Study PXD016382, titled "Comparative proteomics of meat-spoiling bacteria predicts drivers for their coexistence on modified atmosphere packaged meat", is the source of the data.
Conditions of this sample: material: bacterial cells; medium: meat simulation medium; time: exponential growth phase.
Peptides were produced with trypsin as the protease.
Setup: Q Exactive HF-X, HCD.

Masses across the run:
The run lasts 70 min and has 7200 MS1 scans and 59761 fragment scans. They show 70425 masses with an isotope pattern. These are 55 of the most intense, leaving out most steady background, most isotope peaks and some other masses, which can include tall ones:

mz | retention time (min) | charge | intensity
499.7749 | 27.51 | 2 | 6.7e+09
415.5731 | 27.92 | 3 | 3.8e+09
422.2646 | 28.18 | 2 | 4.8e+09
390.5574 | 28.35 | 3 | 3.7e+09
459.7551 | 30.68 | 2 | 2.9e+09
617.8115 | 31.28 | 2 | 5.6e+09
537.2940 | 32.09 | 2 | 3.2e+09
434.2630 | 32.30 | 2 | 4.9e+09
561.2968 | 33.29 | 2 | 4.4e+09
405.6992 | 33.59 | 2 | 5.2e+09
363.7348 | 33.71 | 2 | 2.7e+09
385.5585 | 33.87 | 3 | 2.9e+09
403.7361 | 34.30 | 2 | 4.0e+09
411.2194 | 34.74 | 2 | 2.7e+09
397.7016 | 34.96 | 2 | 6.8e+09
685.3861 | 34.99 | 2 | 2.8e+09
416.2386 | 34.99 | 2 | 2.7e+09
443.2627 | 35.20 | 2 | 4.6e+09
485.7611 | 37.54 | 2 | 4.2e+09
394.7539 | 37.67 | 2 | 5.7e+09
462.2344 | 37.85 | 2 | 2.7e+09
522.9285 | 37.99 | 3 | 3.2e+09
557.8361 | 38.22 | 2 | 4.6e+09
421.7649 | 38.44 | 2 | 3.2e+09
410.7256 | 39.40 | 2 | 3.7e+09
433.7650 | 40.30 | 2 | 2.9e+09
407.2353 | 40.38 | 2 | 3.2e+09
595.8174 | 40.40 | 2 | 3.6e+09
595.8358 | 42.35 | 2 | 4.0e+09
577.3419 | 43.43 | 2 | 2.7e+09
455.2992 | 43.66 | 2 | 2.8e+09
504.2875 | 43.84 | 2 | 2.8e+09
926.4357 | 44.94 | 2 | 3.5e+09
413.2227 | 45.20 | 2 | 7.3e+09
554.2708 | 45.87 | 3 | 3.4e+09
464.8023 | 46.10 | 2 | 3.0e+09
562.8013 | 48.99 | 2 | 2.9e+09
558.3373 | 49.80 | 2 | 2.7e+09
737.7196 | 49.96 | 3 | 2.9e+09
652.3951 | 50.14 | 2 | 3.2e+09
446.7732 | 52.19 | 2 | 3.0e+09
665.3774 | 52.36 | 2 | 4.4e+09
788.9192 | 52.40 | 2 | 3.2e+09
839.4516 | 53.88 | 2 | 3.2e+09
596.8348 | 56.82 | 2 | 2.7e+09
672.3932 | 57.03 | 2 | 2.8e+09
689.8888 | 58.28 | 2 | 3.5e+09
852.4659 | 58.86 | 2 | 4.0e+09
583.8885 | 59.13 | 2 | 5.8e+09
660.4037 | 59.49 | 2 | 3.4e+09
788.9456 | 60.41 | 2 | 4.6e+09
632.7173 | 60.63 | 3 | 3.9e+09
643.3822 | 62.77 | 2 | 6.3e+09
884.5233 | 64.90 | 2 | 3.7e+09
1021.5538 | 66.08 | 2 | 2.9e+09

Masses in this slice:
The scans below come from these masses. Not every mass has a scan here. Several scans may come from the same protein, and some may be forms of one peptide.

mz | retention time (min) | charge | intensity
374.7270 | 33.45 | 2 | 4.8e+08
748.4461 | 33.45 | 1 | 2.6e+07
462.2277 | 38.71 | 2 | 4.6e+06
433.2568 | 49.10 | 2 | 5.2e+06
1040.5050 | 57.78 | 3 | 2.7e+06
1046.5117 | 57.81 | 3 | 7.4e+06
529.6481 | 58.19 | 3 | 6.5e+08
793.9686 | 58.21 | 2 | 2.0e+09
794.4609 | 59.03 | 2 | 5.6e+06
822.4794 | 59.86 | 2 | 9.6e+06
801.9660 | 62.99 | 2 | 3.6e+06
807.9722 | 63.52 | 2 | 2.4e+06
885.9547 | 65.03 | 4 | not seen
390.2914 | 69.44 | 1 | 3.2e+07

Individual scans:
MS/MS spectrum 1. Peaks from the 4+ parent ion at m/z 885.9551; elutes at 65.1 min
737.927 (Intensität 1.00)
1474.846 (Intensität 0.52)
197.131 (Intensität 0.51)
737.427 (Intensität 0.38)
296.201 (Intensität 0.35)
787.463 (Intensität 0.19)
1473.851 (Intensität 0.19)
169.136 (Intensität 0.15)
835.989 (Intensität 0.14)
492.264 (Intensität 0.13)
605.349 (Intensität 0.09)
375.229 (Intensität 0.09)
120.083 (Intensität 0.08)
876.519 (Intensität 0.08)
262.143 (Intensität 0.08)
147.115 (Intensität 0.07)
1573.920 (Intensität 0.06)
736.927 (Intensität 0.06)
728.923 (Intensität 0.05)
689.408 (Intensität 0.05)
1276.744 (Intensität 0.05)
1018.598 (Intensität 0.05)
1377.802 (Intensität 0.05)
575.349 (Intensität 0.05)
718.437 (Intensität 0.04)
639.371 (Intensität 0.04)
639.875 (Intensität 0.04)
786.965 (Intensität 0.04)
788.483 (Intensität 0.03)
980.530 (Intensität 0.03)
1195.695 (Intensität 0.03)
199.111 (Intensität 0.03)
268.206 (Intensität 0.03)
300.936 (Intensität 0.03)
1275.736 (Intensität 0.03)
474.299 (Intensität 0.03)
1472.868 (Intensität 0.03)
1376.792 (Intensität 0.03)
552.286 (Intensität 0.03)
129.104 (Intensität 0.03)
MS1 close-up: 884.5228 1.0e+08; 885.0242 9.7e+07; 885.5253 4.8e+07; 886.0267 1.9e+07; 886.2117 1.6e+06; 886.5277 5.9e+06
Putative peptide: LGFYAPTAGQEASQLATHFALEQEDFILPGYR [0.60]
Source protein: Pyruvate dehydrogenase E1 component subunit alpha (pdhA, A0A1D2LH44), if the peptide is right
Annotated peaks:
120.083 immonium F
492.264 y4
552.286 b5
605.349 y5
718.437 y6
980.530 y8
Apparently also in the isolation window: VPVPTGSLTELVTVLDK [z=2] - y1 147.115, b2 197.131, y2 262.143, b3 296.201, y3 375.229, y4 474.299, y5 575.349

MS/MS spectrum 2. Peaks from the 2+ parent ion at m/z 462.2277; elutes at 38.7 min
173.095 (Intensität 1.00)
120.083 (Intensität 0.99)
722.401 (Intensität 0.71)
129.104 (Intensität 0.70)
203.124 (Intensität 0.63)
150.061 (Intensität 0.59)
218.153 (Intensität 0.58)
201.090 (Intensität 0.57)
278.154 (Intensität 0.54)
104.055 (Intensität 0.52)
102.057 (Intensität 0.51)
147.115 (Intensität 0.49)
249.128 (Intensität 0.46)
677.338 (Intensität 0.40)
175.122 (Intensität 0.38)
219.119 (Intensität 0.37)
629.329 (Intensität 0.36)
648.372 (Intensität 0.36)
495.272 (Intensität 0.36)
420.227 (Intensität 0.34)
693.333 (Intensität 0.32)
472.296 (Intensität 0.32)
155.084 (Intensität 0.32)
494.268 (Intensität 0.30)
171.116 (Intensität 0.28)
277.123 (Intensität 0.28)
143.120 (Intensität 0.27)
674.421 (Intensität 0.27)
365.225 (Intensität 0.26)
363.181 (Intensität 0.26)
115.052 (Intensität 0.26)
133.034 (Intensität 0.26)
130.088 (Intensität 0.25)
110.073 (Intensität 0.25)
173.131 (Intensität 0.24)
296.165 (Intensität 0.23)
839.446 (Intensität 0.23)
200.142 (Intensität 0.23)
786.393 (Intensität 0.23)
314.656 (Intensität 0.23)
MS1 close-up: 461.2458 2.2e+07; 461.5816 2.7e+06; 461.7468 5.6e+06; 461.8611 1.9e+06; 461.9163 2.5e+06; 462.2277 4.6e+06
Putative peptide: M[Oxidation]VELMER [0.55] or MVELM[Oxidation]ER [0.35]
Localization is not certain.
Source protein: Pyruvate dehydrogenase E1 component subunit alpha (pdhA, A0A1D2LH44)
Annotated peaks under the best match:
104.055 immonium M
175.122 y1
219.119 a2
677.338 y5

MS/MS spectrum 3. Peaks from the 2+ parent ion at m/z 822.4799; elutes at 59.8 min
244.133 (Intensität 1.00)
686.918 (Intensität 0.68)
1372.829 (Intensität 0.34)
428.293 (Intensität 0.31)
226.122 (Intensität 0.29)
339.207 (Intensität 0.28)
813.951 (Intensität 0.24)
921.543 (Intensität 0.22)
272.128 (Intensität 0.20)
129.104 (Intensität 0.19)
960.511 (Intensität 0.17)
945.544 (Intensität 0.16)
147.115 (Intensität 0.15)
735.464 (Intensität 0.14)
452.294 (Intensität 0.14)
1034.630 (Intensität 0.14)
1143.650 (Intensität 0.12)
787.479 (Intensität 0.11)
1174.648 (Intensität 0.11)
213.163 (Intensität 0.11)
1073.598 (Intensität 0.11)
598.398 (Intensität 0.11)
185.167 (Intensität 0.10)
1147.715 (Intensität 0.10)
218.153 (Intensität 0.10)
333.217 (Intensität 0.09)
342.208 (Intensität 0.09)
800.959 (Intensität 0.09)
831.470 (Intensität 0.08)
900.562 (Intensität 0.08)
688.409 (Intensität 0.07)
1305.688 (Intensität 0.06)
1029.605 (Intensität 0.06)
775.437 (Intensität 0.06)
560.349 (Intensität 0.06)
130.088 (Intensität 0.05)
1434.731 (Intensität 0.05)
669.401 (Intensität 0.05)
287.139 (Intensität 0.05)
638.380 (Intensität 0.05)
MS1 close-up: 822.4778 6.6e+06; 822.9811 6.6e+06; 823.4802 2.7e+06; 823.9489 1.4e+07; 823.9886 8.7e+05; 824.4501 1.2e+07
Putative peptide: [Carbamidomethyl]-DVPQLIWHGLPLAK [0.70]
Source protein: Pyruvate dehydrogenase E1 component subunit alpha (pdhA, A0A1D2LH44), if the peptide is right
Annotated peaks:
129.104 y1-H2O
130.088 y1-NH3
147.115 y1
218.153 y2
226.122 int. PQ
244.133 a2
272.128 b2
339.207 int. PQL
428.293 y4
452.294 int. PQLI
598.398 y6
638.380 int. PQLIW
686.918 y12^2
735.464 y7
775.437 int. PQLIWH
921.543 y8
1034.630 y9
1147.715 y10
1372.829 y12

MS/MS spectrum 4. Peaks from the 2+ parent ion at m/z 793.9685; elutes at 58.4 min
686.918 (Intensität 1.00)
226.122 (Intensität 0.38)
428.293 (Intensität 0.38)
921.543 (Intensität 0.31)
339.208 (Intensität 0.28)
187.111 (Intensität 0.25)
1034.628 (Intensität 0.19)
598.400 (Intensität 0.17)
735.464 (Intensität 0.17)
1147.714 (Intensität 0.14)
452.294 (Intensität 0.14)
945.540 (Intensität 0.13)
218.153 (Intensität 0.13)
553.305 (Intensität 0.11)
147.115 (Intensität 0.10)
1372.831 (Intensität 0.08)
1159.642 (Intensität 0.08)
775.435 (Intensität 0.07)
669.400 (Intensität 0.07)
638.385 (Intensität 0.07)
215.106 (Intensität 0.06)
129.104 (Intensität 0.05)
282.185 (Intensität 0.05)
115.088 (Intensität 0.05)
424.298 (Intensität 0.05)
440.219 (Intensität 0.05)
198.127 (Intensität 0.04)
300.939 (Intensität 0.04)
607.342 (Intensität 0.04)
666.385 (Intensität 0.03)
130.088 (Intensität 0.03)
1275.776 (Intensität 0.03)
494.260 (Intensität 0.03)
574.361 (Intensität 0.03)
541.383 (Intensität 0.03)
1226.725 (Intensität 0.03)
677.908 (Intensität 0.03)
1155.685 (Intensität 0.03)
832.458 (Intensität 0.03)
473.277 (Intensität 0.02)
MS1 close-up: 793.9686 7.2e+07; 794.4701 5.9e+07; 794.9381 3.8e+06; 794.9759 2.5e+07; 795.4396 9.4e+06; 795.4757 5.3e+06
Putative peptide: DVPQLIWHGLPLAK [0.99]
Source protein: Pyruvate dehydrogenase E1 component subunit alpha (pdhA, A0A1D2LH44)
Annotated peaks:
129.104 y1-H2O
130.088 y1-NH3
147.115 y1
187.111 a2
198.127 int. PQ-CO
215.106 b2
218.153 y2
226.122 int. PQ
282.185 int. PLA
339.208 int. PQL
428.293 y4
440.219 b4
452.294 int. PQLI
494.260 int. IWHG
541.383 y5
553.305 b5
574.361 y10^2
598.400 y6
638.385 y11^2
666.385 b6
686.918 y12^2
735.464 y7
775.435 int. PQLIWH
921.543 y8
1034.628 y9
1147.714 y10
1159.642 b10
1275.776 y11
1372.831 y12

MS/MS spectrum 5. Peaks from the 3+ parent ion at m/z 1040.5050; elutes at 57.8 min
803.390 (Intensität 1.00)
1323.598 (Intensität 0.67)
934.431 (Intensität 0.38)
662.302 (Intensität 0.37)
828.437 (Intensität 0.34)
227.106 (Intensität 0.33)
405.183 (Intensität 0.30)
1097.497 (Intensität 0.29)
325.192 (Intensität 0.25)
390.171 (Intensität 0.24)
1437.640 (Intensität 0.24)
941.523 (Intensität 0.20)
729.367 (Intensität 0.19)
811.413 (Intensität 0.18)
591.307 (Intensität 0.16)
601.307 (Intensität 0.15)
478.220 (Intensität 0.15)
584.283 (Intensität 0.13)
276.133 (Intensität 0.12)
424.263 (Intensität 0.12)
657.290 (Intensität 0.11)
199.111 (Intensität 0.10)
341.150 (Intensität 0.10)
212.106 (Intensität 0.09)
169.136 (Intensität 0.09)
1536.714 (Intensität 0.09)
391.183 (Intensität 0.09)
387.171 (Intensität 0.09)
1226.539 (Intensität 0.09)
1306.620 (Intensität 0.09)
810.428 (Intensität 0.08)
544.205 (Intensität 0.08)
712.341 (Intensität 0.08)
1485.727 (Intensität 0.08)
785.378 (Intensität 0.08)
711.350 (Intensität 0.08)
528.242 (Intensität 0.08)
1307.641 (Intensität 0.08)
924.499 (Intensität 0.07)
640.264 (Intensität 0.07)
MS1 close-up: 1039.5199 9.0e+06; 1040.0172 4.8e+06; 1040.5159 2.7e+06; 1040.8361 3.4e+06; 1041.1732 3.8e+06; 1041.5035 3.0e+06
Putative peptide: QFEPVQVLNENGEVVNPEYMPDLSDEK [0.99]
Source protein: Pyruvate dehydrogenase E1 component subunit alpha (pdhA, A0A1D2LH44)
Annotated peaks:
199.111 int. EP-CO
212.106 int. NP
227.106 int. EP
325.192 int. PVQ
341.150 int. NPE
387.171 b3-H2O
390.171 int. PEY
405.183 b3
424.263 int. PVQV
478.220 y4
584.283 b5-NH3
591.307 y5
601.307 b5
662.302 y11^2
711.350 b6-H2O
712.341 b6-NH3
729.367 b6
785.378 y7-H2O
803.390 y7
810.428 b7-H2O
811.413 b7-NH3
828.437 b7
924.499 b8-NH3
934.431 y8
941.523 b8
1097.497 y9
1226.539 y10
1323.598 y11
1437.640 y12
1536.714 y13

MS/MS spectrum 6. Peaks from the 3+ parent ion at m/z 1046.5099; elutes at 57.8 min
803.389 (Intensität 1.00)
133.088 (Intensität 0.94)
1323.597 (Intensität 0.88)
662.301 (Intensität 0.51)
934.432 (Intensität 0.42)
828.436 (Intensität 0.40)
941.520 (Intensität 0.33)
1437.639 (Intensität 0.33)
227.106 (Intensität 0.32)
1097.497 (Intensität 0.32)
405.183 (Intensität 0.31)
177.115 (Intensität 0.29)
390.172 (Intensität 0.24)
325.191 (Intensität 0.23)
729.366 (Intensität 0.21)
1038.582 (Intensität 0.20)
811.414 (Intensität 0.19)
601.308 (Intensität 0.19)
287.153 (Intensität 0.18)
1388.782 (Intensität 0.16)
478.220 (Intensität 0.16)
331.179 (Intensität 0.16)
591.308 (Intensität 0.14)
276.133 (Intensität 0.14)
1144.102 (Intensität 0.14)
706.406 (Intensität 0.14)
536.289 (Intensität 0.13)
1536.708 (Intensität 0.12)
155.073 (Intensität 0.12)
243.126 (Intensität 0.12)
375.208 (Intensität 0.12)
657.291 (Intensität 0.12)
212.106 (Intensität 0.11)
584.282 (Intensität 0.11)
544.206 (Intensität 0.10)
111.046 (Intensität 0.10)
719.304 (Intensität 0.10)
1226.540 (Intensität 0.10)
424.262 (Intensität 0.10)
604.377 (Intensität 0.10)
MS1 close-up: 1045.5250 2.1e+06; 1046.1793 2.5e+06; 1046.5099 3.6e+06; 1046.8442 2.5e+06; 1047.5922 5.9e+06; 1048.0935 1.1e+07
Putative peptide: QFEPVQVLNENGEVVNP[Oxidation]EYMPDLSDEK selected as M+2 [0.60] or QFEP[Oxidation]VQVLNENGEVVNPEYMPDLSDEK selected as M+2 [0.25]
Localization is not certain.
Source protein: Pyruvate dehydrogenase E1 component subunit alpha (pdhA, A0A1D2LH44)
Annotated peaks under the best match:
227.106 int. EP
287.153 y5-H2O^2
325.191 int. PVQ
405.183 b3
424.262 int. PVQV
478.220 y4
584.282 b5-NH3
591.308 y5
601.308 b5
729.366 b6
803.389 y7
811.414 b7-NH3
828.436 b7
934.432 y8
941.520 b8
1097.497 y9
1226.540 y10

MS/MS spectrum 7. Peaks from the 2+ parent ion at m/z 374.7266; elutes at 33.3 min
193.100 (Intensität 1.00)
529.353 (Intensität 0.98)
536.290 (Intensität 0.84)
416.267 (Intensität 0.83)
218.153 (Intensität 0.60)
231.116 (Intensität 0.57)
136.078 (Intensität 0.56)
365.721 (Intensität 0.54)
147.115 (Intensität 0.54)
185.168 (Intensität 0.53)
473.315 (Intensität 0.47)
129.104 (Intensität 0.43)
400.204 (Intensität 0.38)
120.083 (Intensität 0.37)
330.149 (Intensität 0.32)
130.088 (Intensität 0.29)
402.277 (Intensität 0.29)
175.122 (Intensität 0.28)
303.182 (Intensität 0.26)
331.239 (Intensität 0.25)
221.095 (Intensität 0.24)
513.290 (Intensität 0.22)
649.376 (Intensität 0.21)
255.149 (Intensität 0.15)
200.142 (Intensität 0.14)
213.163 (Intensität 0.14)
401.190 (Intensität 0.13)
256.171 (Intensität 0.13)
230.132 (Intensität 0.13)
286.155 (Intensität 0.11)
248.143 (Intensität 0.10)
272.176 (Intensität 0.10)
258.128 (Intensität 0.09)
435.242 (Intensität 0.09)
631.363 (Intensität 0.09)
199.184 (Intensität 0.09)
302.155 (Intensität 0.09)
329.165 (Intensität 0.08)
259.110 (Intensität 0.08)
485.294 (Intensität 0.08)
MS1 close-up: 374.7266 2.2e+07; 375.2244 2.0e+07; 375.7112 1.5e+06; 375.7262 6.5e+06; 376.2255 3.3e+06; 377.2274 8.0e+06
Putative peptide: QFAAIAK [0.99]
Source protein: Pyruvate dehydrogenase E1 component subunit alpha (pdhA, A0A1D2LH44)
Annotated peaks:
120.083 immonium F
129.104 y1-H2O
130.088 y1-NH3
147.115 y1
200.142 y2-H2O
218.153 y2
248.143 a2
256.171 int. AAI
258.128 b2-H2O
259.110 b2-NH3
329.165 b3-H2O
330.149 b3-NH3
331.239 y3
365.721 precursor-H2O^2
400.204 b4-H2O
401.190 b4-NH3
402.277 y4
473.315 y5
513.290 b5-H2O

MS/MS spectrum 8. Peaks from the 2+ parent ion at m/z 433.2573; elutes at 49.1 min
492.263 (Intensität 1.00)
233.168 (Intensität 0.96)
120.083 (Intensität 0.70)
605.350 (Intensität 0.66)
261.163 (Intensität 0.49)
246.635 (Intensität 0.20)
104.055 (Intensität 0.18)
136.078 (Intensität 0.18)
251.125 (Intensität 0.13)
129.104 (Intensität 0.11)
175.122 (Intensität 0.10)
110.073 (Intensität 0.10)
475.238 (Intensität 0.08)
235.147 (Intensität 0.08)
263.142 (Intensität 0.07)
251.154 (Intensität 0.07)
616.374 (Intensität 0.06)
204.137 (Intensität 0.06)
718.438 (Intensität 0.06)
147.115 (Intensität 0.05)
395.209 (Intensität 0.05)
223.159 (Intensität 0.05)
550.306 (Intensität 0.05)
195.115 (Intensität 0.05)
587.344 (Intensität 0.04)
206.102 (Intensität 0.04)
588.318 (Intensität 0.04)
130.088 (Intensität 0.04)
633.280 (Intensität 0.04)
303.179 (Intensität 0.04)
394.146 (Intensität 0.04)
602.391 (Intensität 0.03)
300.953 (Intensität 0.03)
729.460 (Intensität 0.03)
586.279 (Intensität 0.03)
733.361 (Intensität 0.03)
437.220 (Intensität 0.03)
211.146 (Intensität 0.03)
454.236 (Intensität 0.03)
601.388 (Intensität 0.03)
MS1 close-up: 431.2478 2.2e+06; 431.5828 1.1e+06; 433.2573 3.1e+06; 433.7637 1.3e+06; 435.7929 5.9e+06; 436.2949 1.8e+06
Putative peptide: FILPGYR [0.98]
Source protein: Pyruvate dehydrogenase E1 component subunit alpha (pdhA, A0A1D2LH44)
Annotated peaks:
120.083 immonium F
136.078 immonium Y
175.122 y1
211.146 int. LP
233.168 a2
246.635 y4^2
261.163 b2
303.179 y5^2
395.209 y3
475.238 y4-NH3
492.263 y4
588.318 y5-NH3
605.350 y5
718.438 y6

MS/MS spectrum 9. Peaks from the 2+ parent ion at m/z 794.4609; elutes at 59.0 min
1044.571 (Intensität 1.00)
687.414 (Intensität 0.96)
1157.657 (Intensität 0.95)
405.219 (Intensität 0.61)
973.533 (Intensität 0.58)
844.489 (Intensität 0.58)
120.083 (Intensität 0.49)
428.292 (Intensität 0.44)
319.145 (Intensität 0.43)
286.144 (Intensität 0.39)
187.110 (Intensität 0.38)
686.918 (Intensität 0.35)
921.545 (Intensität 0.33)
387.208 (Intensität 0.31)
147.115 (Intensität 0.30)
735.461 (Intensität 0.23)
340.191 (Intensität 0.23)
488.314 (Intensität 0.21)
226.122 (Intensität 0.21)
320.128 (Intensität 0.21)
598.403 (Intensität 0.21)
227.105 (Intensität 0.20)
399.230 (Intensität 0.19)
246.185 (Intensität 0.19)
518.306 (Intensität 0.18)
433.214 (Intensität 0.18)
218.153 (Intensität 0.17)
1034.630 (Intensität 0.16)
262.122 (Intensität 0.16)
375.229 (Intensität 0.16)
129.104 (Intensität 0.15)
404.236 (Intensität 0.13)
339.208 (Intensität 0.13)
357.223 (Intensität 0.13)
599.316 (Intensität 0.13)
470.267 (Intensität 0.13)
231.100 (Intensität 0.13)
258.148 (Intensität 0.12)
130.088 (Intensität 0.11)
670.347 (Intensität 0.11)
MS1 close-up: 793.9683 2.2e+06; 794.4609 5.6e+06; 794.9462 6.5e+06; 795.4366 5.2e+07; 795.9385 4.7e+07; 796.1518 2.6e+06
Relative to scan 4, the neutral mass is about 0.98 Da heavier. Shared peaks include scan 4's y1, y2, y4, y6, y7, y8 and y9. Moved by the same mass, divided by the ion's charge: that scan's y12^2 to 687.414.
Putative peptide: DVPQ[Deamidated]LIWHGLPLAK [0.75] or DVPQLIWHGLPLAK selected as M+1 [0.15]
The 1 Da shift has two readings: isotope or deamidation.
Source protein: Pyruvate dehydrogenase E1 component subunit alpha (pdhA, A0A1D2LH44)
Annotated peaks under the best match:
129.104 y1-H2O
130.088 y1-NH3
147.115 y1
187.110 a2
218.153 y2
340.191 int. PQ[Deamidated]L
428.292 y4
598.403 y6
687.414 y12^2
735.461 y7
921.545 y8
1034.630 y9

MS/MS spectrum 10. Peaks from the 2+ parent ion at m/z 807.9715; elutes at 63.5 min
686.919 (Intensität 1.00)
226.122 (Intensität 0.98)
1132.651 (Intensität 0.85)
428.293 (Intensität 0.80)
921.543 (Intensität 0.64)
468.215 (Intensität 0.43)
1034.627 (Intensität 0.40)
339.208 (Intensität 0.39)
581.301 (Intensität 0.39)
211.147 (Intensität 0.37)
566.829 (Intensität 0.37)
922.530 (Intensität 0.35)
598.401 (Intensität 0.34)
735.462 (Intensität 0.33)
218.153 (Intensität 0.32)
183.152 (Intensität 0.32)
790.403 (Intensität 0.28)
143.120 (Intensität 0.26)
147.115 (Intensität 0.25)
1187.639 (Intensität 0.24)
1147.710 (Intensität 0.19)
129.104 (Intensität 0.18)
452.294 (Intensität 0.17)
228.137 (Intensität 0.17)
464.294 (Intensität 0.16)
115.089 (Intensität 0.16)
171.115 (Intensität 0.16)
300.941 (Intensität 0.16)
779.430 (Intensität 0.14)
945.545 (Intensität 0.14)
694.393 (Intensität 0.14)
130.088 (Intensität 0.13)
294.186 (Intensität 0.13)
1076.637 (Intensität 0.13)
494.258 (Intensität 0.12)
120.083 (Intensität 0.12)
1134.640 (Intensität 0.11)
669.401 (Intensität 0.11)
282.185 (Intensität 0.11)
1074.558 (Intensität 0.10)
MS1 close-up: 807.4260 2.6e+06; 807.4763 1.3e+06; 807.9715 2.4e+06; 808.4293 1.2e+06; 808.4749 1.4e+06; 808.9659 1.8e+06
Relative to scan 4, this peptide measures about 28.01 Da heavier. Recurring here: that scan's y2, y4, y6, y7, y8, y9, y10 and y12^2. Shifted by that mass: that scan's b4 to 468.215, b5 to 581.301, b6 to 694.393, b10 to 1187.639.
Putative peptide: [Formyl]-DVPQLIWHGLPLAK [0.85]
Source protein: Pyruvate dehydrogenase E1 component subunit alpha (pdhA, A0A1D2LH44)
Annotated peaks:
129.104 y1-H2O
130.088 y1-NH3
143.120 int. GL-CO
147.115 y1
171.115 int. GL
183.152 int. LP-CO
211.147 int. LP
218.153 y2
226.122 int. PQ
282.185 int. PLA
339.208 int. PQL
428.293 y4
452.294 int. PQLI
468.215 b4
494.258 int. IWHG
581.301 b5
598.401 y6
686.919 y12^2
694.393 b6
735.462 y7
921.543 y8
1034.627 y9
1074.558 b9
1147.710 y10
1187.639 b10

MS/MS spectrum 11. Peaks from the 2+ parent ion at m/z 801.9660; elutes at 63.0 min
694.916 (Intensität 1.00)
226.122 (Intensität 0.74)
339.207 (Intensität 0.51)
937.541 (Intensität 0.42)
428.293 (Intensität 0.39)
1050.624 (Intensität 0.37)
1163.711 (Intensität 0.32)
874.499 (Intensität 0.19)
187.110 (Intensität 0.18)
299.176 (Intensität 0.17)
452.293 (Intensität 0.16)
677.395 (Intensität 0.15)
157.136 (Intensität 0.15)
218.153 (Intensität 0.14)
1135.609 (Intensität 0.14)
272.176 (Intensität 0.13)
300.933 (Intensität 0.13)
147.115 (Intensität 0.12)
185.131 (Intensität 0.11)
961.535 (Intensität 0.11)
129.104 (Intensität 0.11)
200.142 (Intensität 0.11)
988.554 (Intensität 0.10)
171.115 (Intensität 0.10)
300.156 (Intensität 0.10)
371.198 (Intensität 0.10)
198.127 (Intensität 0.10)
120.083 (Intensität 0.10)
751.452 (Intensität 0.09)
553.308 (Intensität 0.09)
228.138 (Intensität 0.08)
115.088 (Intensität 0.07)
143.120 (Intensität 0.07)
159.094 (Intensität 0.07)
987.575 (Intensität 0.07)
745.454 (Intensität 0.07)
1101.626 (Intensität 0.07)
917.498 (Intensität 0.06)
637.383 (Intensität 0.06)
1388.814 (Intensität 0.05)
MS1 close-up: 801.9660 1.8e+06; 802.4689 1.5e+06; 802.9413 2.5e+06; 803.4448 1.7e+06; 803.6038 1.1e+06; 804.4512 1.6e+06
Against scan 4, the neutral mass is about 16.00 Da heavier. The peaks in common include scan 4's b5, y1, y2 and y4. Moved by the same mass: scan 4's y7 to 751.452, y8 to 937.541, y9 to 1050.624, y10 to 1163.711, y12 to 1388.814.
Putative peptide: DVPQLIWH[Oxidation]GLPLAK [0.50] or DVPQLIW[Oxidation]HGLPLAK [0.20]
Localization is not certain.
Source protein: Pyruvate dehydrogenase E1 component subunit alpha (pdhA, A0A1D2LH44), if the peptide is right
Annotated peaks under the best match:
129.104 y1-H2O
143.120 int. GL-CO
147.115 y1
157.136 int. LA-CO
159.094 immonium W
171.115 int. GL
185.131 int. LA
187.110 a2
198.127 int. PQ-CO
200.142 y2-H2O
218.153 y2
226.122 int. PQ
339.207 int. PQL
428.293 y4
452.293 int. PQLI
553.308 b5
694.916 y12^2
751.452 y7
937.541 y8
1050.624 y9
1163.711 y10
1388.814 y12

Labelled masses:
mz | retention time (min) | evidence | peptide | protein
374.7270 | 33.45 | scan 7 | QFAAIAK | pdhA
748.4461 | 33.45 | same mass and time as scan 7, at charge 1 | QFAAIAK | pdhA
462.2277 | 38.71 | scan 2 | M[Oxidation]VELMER (site uncertain) | pdhA
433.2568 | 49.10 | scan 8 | FILPGYR | pdhA
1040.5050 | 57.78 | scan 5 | QFEPVQVLNENGEVVNPEYMPDLSDEK | pdhA
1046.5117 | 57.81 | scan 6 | QFEPVQVLNENGEVVNP[Oxidation]EYMPDLSDEK selected as M+2 (site uncertain) | pdhA
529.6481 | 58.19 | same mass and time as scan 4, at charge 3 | DVPQLIWHGLPLAK | pdhA
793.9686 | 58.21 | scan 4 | DVPQLIWHGLPLAK | pdhA
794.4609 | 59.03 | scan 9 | DVPQ[Deamidated]LIWHGLPLAK (uncertain) | pdhA
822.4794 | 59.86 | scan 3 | [Carbamidomethyl]-DVPQLIWHGLPLAK (uncertain) | pdhA, if the peptide is right
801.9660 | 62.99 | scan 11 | DVPQLIWH[Oxidation]GLPLAK (uncertain) | pdhA, if the peptide is right
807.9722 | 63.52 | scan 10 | [Formyl]-DVPQLIWHGLPLAK | pdhA
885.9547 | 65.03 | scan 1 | LGFYAPTAGQEASQLATHFALEQEDFILPGYR (uncertain) | pdhA, if the peptide is right
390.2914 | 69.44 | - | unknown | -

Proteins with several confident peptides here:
- Scans 2, 4, 5, 6, 7, 8, 9 and 10: 5 peptides of Pyruvate dehydrogenase E1 component subunit alpha (pdhA, A0A1D2LH44). These scans cover residues 15-55 and 100-120 of its 371 residues. Scans 1, 3 and 11 may belong here too.